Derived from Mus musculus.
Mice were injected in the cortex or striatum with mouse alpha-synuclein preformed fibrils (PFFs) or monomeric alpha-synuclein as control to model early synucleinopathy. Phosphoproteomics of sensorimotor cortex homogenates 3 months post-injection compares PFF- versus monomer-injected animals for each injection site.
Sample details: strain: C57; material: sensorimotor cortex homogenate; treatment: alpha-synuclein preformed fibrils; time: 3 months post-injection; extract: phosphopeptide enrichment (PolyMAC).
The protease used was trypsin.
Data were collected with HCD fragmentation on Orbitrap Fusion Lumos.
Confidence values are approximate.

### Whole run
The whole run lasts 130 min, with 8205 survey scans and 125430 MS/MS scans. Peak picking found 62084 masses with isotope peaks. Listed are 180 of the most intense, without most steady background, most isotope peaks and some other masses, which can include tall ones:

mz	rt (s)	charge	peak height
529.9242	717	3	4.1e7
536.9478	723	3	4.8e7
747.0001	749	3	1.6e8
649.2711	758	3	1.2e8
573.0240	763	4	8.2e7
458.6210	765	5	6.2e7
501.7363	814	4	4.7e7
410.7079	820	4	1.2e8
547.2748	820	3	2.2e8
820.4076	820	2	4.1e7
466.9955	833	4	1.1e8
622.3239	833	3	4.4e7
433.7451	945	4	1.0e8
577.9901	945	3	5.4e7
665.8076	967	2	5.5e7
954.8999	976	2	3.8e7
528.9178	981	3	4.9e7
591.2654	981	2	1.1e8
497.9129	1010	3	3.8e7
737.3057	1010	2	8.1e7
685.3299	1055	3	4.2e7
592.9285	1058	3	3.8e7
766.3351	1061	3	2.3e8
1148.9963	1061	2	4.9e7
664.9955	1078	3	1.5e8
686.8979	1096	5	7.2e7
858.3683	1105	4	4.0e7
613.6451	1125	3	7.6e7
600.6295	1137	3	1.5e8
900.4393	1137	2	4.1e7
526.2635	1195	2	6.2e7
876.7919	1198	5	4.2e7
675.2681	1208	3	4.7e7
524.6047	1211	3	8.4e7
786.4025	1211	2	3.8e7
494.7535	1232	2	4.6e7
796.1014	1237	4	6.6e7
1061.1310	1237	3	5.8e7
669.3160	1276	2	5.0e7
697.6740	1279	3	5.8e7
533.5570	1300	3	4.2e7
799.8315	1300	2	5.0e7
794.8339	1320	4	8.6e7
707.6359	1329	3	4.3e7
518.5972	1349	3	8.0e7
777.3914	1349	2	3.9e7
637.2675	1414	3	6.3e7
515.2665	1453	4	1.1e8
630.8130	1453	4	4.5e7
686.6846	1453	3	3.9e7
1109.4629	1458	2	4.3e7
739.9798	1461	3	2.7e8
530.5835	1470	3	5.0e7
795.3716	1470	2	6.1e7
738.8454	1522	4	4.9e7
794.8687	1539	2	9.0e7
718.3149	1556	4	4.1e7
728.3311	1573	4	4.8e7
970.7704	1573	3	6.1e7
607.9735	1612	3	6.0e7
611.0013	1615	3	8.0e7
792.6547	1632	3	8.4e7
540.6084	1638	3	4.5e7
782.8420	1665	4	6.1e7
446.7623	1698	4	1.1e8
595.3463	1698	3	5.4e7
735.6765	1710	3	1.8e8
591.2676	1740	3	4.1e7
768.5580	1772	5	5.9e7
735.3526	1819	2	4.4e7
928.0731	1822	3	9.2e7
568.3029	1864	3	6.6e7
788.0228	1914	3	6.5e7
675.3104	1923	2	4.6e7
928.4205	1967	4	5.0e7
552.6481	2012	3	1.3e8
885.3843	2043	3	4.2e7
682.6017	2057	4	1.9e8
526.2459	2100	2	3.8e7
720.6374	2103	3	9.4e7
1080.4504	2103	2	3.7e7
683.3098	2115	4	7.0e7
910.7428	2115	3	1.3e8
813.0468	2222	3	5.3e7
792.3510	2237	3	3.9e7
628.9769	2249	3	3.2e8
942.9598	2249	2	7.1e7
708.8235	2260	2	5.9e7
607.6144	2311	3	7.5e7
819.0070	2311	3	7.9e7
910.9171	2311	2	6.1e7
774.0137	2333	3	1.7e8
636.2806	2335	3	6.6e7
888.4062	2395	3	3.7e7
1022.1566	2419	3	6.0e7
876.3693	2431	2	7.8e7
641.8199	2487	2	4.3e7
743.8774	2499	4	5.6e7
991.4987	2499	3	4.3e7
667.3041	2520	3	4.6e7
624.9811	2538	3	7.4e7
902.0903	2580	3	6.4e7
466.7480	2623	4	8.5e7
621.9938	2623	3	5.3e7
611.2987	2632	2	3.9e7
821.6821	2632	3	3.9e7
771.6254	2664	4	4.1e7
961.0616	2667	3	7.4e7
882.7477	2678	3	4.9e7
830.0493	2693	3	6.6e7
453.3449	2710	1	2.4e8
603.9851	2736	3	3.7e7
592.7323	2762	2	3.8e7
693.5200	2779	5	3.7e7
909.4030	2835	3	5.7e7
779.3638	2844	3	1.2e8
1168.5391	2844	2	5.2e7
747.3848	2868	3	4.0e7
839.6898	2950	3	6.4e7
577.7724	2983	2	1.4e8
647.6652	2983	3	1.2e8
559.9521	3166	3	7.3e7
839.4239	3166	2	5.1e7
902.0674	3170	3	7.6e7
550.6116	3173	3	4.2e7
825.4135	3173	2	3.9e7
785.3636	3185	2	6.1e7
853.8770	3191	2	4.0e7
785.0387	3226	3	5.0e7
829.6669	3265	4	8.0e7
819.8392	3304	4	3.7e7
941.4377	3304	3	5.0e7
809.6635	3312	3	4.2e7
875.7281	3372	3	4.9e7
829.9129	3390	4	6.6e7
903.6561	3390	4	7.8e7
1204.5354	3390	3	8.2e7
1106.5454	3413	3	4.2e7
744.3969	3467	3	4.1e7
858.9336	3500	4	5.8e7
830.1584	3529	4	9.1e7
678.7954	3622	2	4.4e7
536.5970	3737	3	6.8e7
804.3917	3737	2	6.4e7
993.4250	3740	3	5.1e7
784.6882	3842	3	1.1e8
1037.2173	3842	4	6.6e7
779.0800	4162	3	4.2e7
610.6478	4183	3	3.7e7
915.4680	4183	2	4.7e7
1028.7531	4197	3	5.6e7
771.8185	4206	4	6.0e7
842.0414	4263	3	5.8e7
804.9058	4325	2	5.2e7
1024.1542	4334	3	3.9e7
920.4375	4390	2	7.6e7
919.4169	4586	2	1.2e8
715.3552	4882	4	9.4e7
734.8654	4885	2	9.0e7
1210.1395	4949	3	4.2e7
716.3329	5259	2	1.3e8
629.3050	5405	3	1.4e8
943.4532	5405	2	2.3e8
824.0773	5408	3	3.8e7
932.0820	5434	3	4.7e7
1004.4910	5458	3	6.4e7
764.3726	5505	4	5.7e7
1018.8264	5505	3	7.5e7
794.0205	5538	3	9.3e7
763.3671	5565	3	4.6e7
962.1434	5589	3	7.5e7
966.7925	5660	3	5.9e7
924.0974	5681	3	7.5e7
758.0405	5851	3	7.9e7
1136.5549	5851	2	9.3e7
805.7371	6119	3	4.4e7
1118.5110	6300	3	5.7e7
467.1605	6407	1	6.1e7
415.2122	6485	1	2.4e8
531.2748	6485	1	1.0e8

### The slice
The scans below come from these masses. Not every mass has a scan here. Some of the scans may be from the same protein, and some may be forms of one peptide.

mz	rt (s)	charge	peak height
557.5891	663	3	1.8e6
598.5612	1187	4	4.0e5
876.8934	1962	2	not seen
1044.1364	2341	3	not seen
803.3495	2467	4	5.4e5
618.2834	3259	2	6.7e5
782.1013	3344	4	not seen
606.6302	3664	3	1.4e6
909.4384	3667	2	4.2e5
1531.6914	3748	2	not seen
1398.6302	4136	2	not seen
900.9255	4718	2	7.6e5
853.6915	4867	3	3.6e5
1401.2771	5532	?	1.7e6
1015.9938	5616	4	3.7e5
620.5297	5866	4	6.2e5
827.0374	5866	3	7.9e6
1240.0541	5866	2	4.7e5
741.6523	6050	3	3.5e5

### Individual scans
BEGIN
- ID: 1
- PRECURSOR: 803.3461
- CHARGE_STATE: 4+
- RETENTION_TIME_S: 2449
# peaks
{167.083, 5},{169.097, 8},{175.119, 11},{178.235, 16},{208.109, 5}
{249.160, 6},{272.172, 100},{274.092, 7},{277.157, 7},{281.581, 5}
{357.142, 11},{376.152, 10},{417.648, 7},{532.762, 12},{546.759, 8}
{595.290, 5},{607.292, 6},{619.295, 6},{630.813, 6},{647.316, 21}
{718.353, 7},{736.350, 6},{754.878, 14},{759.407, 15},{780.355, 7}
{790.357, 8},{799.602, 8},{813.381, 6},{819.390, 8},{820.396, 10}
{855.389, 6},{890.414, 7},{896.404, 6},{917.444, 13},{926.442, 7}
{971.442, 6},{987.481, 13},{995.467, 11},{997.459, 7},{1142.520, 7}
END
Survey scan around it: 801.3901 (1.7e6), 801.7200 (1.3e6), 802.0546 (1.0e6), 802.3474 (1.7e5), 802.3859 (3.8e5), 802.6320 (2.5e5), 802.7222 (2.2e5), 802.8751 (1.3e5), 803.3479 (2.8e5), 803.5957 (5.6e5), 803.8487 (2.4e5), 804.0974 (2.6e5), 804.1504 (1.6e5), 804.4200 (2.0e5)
Possible identities:
* AAKPC[+57.0215]PTEAS[+79.9663]PPAAS[+79.9663]PSGDSSPPATAPYDPR, unlikely, 35%
* AAKPC[+57.0215]PTEAS[+79.9663]PPAASPSGDSS[+79.9663]PPATAPYDPR, unlikely, 35%
* AAKPC[+57.0215]PTEAS[+79.9663]PPAASPSGDS[+79.9663]SPPATAPYDPR, unlikely, 10%
* AAKPC[+57.0215]PTEAS[+79.9663]PPAASPS[+79.9663]GDSSPPATAPYDPR, unlikely, 5%
From: Zinc finger CCCH domain-containing protein 4 (Zc3h4, Q6ZPZ3)
Fragment annotation under the best match: [(169.097, "internal PA"), (175.119, "y1"), (272.172, "y2"), (357.142, "internal PSGD"), (376.152, "internal PYD"), (546.759, "b11-H3PO4²⁺"), (595.290, "b12-H3PO4²⁺"), (630.813, "b13-H3PO4²⁺"), (647.316, "y5"), (718.353, "y6"), (819.390, "y7"), (926.442, "b9"), (987.481, "y9"), (995.467, "b10-H3PO4")]

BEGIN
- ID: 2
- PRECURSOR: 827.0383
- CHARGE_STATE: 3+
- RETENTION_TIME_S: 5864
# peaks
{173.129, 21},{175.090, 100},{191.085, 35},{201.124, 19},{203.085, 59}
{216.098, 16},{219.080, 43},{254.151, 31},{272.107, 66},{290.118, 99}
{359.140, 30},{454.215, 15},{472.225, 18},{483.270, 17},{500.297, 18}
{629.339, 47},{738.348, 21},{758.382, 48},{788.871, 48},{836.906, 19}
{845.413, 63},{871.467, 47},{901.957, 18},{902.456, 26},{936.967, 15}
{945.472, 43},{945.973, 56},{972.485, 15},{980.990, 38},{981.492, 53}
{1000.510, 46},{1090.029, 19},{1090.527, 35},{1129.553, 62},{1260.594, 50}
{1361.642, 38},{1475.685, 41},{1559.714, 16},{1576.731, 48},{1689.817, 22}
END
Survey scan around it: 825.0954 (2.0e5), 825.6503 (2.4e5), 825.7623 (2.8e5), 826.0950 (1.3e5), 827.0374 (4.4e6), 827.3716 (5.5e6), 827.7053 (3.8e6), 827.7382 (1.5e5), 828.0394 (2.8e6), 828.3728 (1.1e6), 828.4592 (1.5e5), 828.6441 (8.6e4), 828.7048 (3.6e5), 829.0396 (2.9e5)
Possible identities:
* AMSMASILTNTMEELEES[+79.9663]RQK, confident, 99%
From: Sodium channel protein type 2 subunit alpha (Scn2a, B1AWN6)
Fragment annotation: [(173.129, "internal SI-CO"), (175.090, "a2"), (191.085, "internal MS-CO"), (201.124, "internal SI"), (203.085, "b2"), (216.098, "internal TN"), (219.080, "internal MS"), (272.107, "b3-H2O"), (290.118, "b3"), (500.297, "y4-H3PO4"), (629.339, "y5-H3PO4"), (738.348, "y12-H3PO4²⁺"), (758.382, "y6-H3PO4"), (788.871, "y13-H3PO4²⁺"), (845.413, "y14-H3PO4²⁺"), (871.467, "y7-H3PO4"), (901.957, "y15-H3PO4²⁺"), (902.456, "y15-H3PO4²⁺ isotope"), (945.472, "y16-H3PO4²⁺"), (945.973, "y16-H3PO4²⁺ isotope"), (980.990, "y17-H3PO4²⁺"), (981.492, "y17-H3PO4²⁺ isotope"), (1000.510, "y8-H3PO4"), (1090.029, "y19-H3PO4²⁺"), (1090.527, "y19-H3PO4²⁺ isotope"), (1129.553, "y9-H3PO4"), (1260.594, "y10-H3PO4"), (1361.642, "y11-H3PO4"), (1475.685, "y12-H3PO4"), (1576.731, "y13-H3PO4"), (1689.817, "y14-H3PO4")]

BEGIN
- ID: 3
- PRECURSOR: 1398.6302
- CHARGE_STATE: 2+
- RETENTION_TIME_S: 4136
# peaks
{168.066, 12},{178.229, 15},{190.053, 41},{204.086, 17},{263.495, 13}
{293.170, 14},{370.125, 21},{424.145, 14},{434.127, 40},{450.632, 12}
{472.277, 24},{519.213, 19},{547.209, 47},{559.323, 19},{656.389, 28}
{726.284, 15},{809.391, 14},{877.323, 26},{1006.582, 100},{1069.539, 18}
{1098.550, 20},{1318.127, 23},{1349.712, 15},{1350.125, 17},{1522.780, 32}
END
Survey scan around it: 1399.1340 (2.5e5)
Possible identities:
* [+42.0106]-M[+15.9949]EDIDQSSLVSSSADS[+79.9663]PPRPPPAFK, likely, 75%
From: Reticulon-4 (Rtn4, Q99P72), if the peptide is right
Fragment annotation: [(190.053, "b1"), (370.125, "b3-CH4SO"), (434.127, "b3"), (519.213, "a4"), (547.209, "b4"), (559.323, "y5"), (877.323, "b7"), (1006.582, "y9"), (1522.780, "y15-H3PO4")]

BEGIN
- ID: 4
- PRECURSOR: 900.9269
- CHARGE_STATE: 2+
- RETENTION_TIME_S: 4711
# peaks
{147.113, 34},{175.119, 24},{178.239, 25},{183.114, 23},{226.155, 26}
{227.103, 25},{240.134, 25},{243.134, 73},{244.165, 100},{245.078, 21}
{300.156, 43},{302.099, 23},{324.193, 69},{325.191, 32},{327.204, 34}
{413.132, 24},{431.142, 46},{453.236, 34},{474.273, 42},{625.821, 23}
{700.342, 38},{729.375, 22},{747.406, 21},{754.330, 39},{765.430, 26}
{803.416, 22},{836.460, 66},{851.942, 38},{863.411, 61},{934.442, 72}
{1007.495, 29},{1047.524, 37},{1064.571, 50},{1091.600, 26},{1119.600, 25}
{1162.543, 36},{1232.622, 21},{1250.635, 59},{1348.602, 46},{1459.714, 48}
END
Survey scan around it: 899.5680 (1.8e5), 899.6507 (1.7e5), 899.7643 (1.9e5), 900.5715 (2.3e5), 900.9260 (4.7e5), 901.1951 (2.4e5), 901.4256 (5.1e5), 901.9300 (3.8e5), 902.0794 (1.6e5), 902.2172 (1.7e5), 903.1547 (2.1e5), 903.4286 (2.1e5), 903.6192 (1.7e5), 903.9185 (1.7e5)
Possible identities:
* [-17.0265]-QVLEGEDIAYKFT[+79.9663]PK, confident, 99%
From: Lamin-B2 (Lmnb2, P21619)
Fragment annotation: [(147.113, "y1"), (183.114, "a2"), (226.155, "y2-H2O"), (243.134, "internal LE"), (244.165, "y2"), (245.078, "internal ED"), (300.156, "internal LEG"), (302.099, "internal GED"), (324.193, "b3"), (327.204, "y3-H3PO4"), (431.142, "internal EGED"), (453.236, "b4"), (474.273, "y4-H3PO4"), (625.821, "y11-H3PO4²⁺"), (700.342, "y5"), (754.330, "b7"), (765.430, "y6-H3PO4"), (836.460, "y7-H3PO4"), (851.942, "parent-H3PO4²⁺"), (863.411, "y6"), (934.442, "y7"), (1047.524, "y8"), (1064.571, "y9-H3PO4"), (1162.543, "y9"), (1250.635, "y11-H3PO4"), (1348.602, "y11"), (1459.714, "b13-H3PO4")]

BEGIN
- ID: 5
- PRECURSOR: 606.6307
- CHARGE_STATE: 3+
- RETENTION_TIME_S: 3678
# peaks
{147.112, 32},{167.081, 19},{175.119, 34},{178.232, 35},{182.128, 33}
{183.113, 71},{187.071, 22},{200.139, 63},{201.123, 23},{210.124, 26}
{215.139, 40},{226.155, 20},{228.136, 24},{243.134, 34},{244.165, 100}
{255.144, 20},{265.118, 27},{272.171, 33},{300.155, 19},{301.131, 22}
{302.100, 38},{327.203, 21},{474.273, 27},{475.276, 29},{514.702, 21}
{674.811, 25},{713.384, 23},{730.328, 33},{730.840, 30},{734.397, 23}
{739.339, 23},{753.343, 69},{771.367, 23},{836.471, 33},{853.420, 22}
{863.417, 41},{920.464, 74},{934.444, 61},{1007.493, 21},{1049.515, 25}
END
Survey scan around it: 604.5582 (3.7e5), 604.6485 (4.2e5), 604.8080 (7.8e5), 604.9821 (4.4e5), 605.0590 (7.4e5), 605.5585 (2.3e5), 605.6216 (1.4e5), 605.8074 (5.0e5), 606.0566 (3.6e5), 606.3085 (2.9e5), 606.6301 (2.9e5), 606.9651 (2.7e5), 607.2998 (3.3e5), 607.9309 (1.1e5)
Compared with scan 4, the neutral mass is about 17.03 Da heavier. Shared peaks include scan 4's y1, y2, y6 and y7. Shifted by that mass: that scan's b7 to 771.367.
Possible identities:
* QVLEGEDIAYKFT[+79.9663]PK, confident, 98%
From: Lamin-B2 (Lmnb2, P21619)
Fragment annotation: [(147.112, "y1"), (187.071, "internal EG"), (200.139, "a2"), (210.124, "b2-H2O"), (215.139, "internal LE-CO"), (226.155, "y2-H2O"), (228.136, "b2"), (243.134, "internal LE"), (244.165, "y2"), (300.155, "internal LEG"), (302.100, "internal GED"), (327.203, "y3-H3PO4"), (474.273, "y4-H3PO4"), (475.276, "y8-H3PO4²⁺"), (674.811, "y11²⁺"), (730.328, "y12-H2O²⁺"), (739.339, "y12²⁺"), (753.343, "b7-H2O"), (771.367, "b7"), (836.471, "y7-H3PO4"), (863.417, "y6"), (934.444, "y7")]

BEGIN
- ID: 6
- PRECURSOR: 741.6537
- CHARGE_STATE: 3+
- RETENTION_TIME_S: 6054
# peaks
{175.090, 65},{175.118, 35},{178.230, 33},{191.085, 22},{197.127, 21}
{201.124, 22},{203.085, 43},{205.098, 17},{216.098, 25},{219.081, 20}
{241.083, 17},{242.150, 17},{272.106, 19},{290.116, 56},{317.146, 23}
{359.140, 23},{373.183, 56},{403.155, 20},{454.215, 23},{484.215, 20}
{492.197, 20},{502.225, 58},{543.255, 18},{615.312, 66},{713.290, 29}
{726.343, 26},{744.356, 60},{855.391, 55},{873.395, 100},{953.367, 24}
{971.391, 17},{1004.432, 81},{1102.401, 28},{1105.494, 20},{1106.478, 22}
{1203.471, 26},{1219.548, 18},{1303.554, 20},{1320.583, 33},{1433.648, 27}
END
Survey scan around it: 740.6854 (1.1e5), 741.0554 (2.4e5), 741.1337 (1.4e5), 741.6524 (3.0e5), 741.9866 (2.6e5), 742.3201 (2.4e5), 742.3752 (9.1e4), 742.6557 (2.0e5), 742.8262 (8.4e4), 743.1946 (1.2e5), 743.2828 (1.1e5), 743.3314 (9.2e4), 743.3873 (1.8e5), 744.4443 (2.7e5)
Possible identities:
* AMSMASILTNTMEELEES[+79.9663]R, confident, 99%
From: Sodium channel protein type 2 subunit alpha (Scn2a, B1AWN6)
Fragment annotation: [(175.090, "a2"), (175.118, "y1"), (191.085, "internal MS-CO"), (201.124, "internal SI"), (203.085, "b2"), (216.098, "internal TN"), (219.081, "internal MS"), (272.106, "b3-H2O"), (290.116, "b3"), (317.146, "internal TNT"), (373.183, "y3-H3PO4"), (403.155, "b4-H2O"), (492.197, "b5"), (502.225, "y4-H3PO4"), (615.312, "y5-H3PO4"), (713.290, "y5"), (744.356, "y6-H3PO4"), (873.395, "y7-H3PO4"), (953.367, "y7-H2O"), (1004.432, "y8-H3PO4"), (1102.401, "y8"), (1105.494, "y9-H3PO4"), (1203.471, "y9"), (1219.548, "y10-H3PO4"), (1320.583, "y11-H3PO4"), (1433.648, "y12-H3PO4")]

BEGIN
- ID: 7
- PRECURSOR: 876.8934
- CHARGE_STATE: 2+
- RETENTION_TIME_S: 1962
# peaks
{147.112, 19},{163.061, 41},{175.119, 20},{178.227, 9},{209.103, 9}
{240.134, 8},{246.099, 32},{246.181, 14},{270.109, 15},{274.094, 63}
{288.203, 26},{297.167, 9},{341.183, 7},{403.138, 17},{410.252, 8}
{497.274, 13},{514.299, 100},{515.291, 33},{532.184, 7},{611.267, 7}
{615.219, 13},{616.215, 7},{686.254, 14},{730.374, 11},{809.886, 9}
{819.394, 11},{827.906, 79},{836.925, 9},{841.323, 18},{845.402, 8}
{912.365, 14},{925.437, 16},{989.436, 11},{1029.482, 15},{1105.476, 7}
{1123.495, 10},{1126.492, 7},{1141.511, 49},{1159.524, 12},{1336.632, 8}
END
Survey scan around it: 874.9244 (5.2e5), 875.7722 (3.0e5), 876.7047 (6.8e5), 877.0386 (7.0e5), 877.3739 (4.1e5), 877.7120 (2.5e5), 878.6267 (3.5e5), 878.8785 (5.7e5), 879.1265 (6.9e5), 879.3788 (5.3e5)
Possible identities:
* RAS[+79.9663]ISEPSDTDPELR, possible, 60%
* RASIS[+79.9663]EPSDTDPELR, unlikely, 35%
* RASISEPS[+79.9663]DTDPELR, unlikely, 5%
From: Serine/threonine-protein kinase 11-interacting protein (Stk11ip, Q3TAA7)
Fragment annotation under the best match: [(175.119, "y1"), (288.203, "y2"), (297.167, "b3-H3PO4"), (410.252, "b4-H3PO4"), (514.299, "y4"), (730.374, "y6"), (827.906, "parent-H3PO4²⁺"), (845.402, "y7"), (925.437, "b9-H3PO4"), (1029.482, "y9"), (1141.511, "b11-H3PO4")]

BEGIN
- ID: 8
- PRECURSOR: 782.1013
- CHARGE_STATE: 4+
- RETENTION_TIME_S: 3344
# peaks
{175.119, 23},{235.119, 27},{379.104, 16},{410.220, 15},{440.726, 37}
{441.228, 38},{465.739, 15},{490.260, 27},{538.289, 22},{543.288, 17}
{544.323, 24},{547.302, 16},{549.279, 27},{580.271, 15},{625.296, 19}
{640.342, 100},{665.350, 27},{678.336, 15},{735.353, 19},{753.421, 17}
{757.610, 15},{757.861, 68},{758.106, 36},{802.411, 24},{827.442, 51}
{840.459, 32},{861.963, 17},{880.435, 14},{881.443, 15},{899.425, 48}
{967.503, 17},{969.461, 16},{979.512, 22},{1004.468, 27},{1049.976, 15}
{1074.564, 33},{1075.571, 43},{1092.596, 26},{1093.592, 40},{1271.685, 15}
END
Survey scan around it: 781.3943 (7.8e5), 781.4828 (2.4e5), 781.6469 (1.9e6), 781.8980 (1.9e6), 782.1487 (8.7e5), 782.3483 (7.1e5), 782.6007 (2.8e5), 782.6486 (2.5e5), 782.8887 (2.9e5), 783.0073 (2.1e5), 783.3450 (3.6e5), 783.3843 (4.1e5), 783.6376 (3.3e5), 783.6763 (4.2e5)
Possible identities:
* RPWPQHQC[+57.0215]S[+79.9663]APADLGYEGRVDSFTDR, probable, 90%
From: Protein phosphatase 1E (Ppm1e, Q80TL0)
Fragment annotation: [(175.119, "y1"), (465.739, "b7²⁺"), (580.271, "b9-H3PO4²⁺"), (625.296, "y5"), (665.350, "b5"), (757.610, "parent-H3PO4⁴⁺"), (757.861, "y13²⁺"), (802.411, "b6"), (899.425, "y16²⁺"), (969.461, "y18-H3PO4²⁺")]

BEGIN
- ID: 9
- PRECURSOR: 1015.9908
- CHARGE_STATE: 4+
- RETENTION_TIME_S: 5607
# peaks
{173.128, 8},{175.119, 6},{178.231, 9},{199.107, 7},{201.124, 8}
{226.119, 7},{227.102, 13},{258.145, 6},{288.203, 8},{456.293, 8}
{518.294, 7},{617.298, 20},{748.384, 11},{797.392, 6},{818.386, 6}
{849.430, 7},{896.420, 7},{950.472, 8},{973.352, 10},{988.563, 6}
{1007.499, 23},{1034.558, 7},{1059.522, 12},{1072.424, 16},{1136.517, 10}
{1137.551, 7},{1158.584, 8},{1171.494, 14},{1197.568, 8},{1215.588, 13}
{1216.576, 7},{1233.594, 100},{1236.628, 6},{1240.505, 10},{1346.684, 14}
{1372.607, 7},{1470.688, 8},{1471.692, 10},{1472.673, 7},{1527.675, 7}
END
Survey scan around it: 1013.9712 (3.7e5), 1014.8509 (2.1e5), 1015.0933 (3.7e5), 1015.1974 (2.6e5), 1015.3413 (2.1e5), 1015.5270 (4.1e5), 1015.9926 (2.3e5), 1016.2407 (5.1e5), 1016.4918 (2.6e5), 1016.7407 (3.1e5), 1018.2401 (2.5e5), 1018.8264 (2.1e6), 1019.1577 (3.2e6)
Possible identities:
* MHS[+79.9663]AVDC[+57.0215]N[+0.9840]GVVSLVGGPSALTSPVGQLLPEGTTTETEIR, possible, 60%
* MHSAVDC[+57.0215]NGVVSLVGGPSALTS[+79.9663]PVGQLLPEGTTTETEIR isolated at M+1, unlikely, 15%
* MHSAVDC[+57.0215]NGVVS[+79.9663]LVGGPSALTSPVGQLLPEGTTTETEIR isolated at M+1, unlikely, 5%
From: Sodium channel protein type 2 subunit alpha (Scn2a, B1AWN6), if the peptide is right
Fragment annotation under the best match: [(173.128, "internal SL-CO"), (175.119, "y1"), (199.107, "internal PE-CO"), (201.124, "internal SL"), (227.102, "internal PE"), (288.203, "y2"), (518.294, "y4"), (617.298, "y11²⁺"), (748.384, "y6"), (849.430, "y7"), (950.472, "y8"), (1007.499, "y9"), (1215.588, "y11-H2O"), (1216.576, "y11-NH3"), (1233.594, "y11"), (1240.505, "b12-H3PO4"), (1346.684, "y12")]

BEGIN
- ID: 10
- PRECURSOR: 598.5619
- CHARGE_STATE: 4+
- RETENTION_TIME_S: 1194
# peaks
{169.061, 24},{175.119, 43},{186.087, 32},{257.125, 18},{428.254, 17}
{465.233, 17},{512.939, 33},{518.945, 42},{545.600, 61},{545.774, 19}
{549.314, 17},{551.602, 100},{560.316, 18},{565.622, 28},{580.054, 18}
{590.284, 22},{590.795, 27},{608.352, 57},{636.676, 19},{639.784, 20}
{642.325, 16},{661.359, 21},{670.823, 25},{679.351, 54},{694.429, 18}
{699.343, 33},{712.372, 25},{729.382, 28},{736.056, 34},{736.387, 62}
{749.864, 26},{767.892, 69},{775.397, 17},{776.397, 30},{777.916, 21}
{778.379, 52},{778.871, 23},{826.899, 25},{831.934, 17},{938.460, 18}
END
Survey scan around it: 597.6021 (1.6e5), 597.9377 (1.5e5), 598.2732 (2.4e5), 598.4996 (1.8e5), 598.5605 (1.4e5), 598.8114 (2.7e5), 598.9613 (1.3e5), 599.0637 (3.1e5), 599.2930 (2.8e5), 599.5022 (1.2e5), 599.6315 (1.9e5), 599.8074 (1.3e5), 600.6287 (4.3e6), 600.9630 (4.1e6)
Possible identities:
* GQAVELMKPHKPDREDEKQR, probable, 90%
From: Protein phosphatase 1E (Ppm1e, Q80TL0)
Fragment annotation: [(169.061, "b2-NH3"), (175.119, "y1"), (186.087, "b2"), (257.125, "b3"), (560.316, "y4"), (642.325, "y10-NH3²⁺"), (679.351, "y16³⁺"), (712.372, "y17³⁺"), (736.056, "y18³⁺"), (736.387, "y18³⁺ isotope"), (767.892, "y12²⁺"), (831.934, "y13²⁺")]

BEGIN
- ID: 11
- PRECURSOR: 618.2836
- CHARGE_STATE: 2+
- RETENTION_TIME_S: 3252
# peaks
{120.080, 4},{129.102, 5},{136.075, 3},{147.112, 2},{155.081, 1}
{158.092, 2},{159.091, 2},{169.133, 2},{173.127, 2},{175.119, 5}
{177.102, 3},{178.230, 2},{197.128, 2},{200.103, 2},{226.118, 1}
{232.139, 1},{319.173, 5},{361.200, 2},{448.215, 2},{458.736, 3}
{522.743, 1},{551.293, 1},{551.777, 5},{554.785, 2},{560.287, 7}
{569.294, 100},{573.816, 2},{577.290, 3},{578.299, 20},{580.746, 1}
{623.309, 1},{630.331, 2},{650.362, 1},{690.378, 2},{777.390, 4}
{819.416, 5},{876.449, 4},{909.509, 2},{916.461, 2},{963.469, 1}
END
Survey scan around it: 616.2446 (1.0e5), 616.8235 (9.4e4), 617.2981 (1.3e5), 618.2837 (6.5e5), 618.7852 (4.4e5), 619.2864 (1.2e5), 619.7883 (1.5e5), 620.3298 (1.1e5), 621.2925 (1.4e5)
Possible identities:
* GFRFS[+79.9663]LEGSR, confident, 99%
From: Sodium channel protein type 2 subunit alpha (Scn2a, B1AWN6)
Fragment annotation: [(120.080, "imm. F"), (158.092, "y1-NH3"), (175.119, "y1"), (177.102, "a2"), (319.173, "y3"), (361.200, "b3"), (448.215, "y4"), (569.294, "parent-H3PO4²⁺"), (577.290, "b5-H3PO4"), (630.331, "y6-H3PO4"), (690.378, "b6-H3PO4"), (777.390, "y7-H3PO4"), (819.416, "b7-H3PO4"), (876.449, "b8-H3PO4"), (963.469, "b9-H3PO4")]

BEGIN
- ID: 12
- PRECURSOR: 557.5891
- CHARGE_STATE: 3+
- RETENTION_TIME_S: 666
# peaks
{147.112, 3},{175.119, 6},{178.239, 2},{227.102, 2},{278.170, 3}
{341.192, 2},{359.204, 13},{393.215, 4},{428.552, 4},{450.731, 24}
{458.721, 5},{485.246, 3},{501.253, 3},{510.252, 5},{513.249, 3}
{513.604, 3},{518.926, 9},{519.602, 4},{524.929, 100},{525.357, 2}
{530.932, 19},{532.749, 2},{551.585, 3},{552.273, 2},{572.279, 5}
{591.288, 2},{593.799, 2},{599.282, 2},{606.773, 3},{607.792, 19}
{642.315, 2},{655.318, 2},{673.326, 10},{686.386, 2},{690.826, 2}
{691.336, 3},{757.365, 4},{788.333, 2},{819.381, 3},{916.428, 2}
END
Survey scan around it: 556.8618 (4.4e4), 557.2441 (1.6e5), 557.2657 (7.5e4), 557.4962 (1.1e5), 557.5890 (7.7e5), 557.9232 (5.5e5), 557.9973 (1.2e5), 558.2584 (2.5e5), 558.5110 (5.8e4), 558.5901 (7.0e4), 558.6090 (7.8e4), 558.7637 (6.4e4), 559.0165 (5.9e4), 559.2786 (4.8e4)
Possible identities:
* RRLETEDTSGS[+79.9663]PSR, confident, 98%
From: Lamin-B2 (Lmnb2, P21619)
Fragment annotation: [(175.119, "y1"), (278.170, "b4²⁺"), (341.192, "y3-H2O"), (359.204, "y3"), (393.215, "b6²⁺"), (450.731, "b7²⁺"), (485.246, "y5-H3PO4"), (501.253, "b8²⁺"), (524.929, "parent-H3PO4³⁺"), (551.585, "parent-H2O³⁺"), (572.279, "y6-H3PO4"), (607.792, "b11-H3PO4²⁺"), (673.326, "y7-H3PO4")]

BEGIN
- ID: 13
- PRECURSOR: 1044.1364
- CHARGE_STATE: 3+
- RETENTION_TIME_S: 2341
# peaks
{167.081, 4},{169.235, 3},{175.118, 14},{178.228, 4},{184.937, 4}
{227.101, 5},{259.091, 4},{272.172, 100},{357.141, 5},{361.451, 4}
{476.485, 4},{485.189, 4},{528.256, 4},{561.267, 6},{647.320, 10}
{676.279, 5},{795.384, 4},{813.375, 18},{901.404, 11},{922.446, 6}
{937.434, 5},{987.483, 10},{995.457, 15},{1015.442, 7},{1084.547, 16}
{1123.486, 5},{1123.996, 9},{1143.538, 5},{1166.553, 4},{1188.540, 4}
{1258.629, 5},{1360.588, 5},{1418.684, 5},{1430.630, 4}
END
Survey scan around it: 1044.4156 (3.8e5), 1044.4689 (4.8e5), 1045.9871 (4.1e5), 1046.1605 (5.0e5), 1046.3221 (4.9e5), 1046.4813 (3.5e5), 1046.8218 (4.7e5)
Possible identities:
* AAKPC[+57.0215]PTEAS[+79.9663]PPAASPSGDSSPPATAPYDPR, possible, 45%
* AAKPC[+57.0215]PTEASPPAAS[+79.9663]PSGDSSPPATAPYDPR, unlikely, 25%
* AAKPC[+57.0215]PTEASPPAASPSGDSS[+79.9663]PPATAPYDPR, unlikely, 10%
* AAKPC[+57.0215]PT[+79.9663]EASPPAASPSGDSSPPATAPYDPR, unlikely, 5%
From: Zinc finger CCCH domain-containing protein 4 (Zc3h4, Q6ZPZ3)
Fragment annotation under the best match: [(175.118, "y1"), (272.172, "y2"), (357.141, "internal PSGD"), (528.256, "b5"), (647.320, "y5"), (987.483, "y9"), (995.457, "b10-H3PO4"), (1084.547, "y10"), (1258.629, "y12"), (1418.684, "b15-H3PO4"), (1430.630, "y14")]

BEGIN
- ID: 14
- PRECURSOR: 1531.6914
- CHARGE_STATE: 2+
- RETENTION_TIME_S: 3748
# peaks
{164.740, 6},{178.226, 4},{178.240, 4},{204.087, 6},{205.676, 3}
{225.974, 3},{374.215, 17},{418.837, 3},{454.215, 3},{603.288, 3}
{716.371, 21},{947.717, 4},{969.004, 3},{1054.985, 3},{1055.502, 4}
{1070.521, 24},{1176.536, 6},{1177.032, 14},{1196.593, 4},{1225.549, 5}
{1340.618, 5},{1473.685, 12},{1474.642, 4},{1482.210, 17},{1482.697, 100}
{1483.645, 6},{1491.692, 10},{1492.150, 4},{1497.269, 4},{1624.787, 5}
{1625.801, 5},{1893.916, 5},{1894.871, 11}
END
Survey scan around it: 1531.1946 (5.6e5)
Possible identities:
* LQAALDNEAGGRPAMEPGN[+0.9840]GS[+79.9663]LDLGGDAAGR isolated at M+1, probable, 90%
From: Heterogeneous nuclear ribonucleoprotein U (Hnrnpu, Q8VEK3)
Fragment annotation: [(374.215, "y4"), (603.288, "y7"), (716.371, "y8"), (1054.985, "y23-H3PO4²⁺"), (1070.521, "y12-H3PO4"), (1176.536, "y25-H3PO4²⁺"), (1177.032, "y25-H3PO4²⁺ isotope"), (1196.593, "b12"), (1474.642, "y30²⁺"), (1482.210, "parent-H3PO4²⁺"), (1624.787, "b16"), (1625.801, "b16 isotope")]

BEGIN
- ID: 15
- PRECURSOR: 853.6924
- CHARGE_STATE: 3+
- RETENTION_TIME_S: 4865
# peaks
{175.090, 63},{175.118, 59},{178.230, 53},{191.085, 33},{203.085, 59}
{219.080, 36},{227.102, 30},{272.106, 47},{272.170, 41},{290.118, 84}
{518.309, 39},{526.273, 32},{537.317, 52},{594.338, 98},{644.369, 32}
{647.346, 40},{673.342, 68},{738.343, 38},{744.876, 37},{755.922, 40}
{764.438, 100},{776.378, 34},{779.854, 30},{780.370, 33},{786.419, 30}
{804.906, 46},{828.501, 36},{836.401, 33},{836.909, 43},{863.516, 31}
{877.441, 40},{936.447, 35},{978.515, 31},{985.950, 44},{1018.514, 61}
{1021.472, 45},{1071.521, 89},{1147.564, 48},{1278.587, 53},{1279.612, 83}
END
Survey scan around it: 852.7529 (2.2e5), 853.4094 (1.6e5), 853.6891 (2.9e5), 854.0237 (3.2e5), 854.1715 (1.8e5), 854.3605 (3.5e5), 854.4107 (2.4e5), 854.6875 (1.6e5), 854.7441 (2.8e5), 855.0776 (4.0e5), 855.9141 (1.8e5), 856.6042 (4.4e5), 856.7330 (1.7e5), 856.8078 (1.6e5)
Possible identities:
* AMSMAS[+79.9663]ILTNT[+79.9663]MEELEESRQK, possible, 45%
* AMSMAS[+79.9663]ILT[+79.9663]NTMEELEESRQK, unlikely, 25%
* AMSMASILT[+79.9663]NT[+79.9663]MEELEESRQK, unlikely, 5%
From: Sodium channel protein type 2 subunit alpha (Scn2a, B1AWN6), if the peptide is right
Fragment annotation under the best match: [(175.090, "a2"), (203.085, "b2"), (272.106, "b3-H2O"), (290.118, "b3"), (518.309, "y4"), (647.346, "y5"), (738.343, "y12-H3PO4²⁺"), (776.378, "y6"), (1018.514, "y8"), (1147.564, "y9"), (1278.587, "y10")]

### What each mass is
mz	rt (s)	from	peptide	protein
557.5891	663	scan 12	RRLETEDTSGS[+79.9663]PSR	Lmnb2
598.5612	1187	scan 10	GQAVELMKPHKPDREDEKQR	Ppm1e
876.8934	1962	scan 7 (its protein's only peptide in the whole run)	RAS[+79.9663]ISEPSDTDPELR (site uncertain)	Stk11ip (rests on one peptide)
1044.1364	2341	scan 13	AAKPC[+57.0215]PTEAS[+79.9663]PPAASPSGDSSPPATAPYDPR (site uncertain)	Zc3h4
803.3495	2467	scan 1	AAKPC[+57.0215]PTEAS[+79.9663]PPAAS[+79.9663]PSGDSSPPATAPYDPR (site uncertain)	Zc3h4
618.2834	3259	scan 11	GFRFS[+79.9663]LEGSR	Scn2a
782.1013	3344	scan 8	RPWPQHQC[+57.0215]S[+79.9663]APADLGYEGRVDSFTDR	Ppm1e
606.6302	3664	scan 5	QVLEGEDIAYKFT[+79.9663]PK	Lmnb2
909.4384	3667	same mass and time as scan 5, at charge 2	QVLEGEDIAYKFT[+79.9663]PK	Lmnb2
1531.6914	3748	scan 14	LQAALDNEAGGRPAMEPGN[+0.9840]GS[+79.9663]LDLGGDAAGR isolated at M+1	Hnrnpu
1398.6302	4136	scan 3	[+42.0106]-M[+15.9949]EDIDQSSLVSSSADS[+79.9663]PPRPPPAFK (uncertain)	Rtn4, if the peptide is right
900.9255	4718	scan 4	[-17.0265]-QVLEGEDIAYKFT[+79.9663]PK	Lmnb2
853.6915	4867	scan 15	AMSMAS[+79.9663]ILTNT[+79.9663]MEELEESRQK (only a guess)	Scn2a, if the peptide is right
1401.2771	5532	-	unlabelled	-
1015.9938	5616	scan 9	MHS[+79.9663]AVDC[+57.0215]N[+0.9840]GVVSLVGGPSALTSPVGQLLPEGTTTETEIR (uncertain)	Scn2a, if the peptide is right
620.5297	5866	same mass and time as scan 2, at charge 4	AMSMASILTNTMEELEES[+79.9663]RQK	Scn2a
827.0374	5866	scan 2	AMSMASILTNTMEELEES[+79.9663]RQK	Scn2a
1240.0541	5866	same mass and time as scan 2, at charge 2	AMSMASILTNTMEELEES[+79.9663]RQK	Scn2a
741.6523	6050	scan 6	AMSMASILTNTMEELEES[+79.9663]R	Scn2a

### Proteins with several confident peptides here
- Scans 2, 6 and 11: 3 peptides of Sodium channel protein type 2 subunit alpha (Scn2a, B1AWN6). These scans cover residues 536-545 and 705-725 of its 2006 residues. Scans 9 and 15 may belong here too.
- Scans 4, 5 and 12: 2 peptides of Lamin-B2 (Lmnb2, P21619). These scans cover residues 417-430 and 482-496 of its 596 residues.
- Scans 8 and 10: 2 peptides of Protein phosphatase 1E (Ppm1e, Q80TL0). These scans cover residues 355-374 and 524-549 of its 749 residues.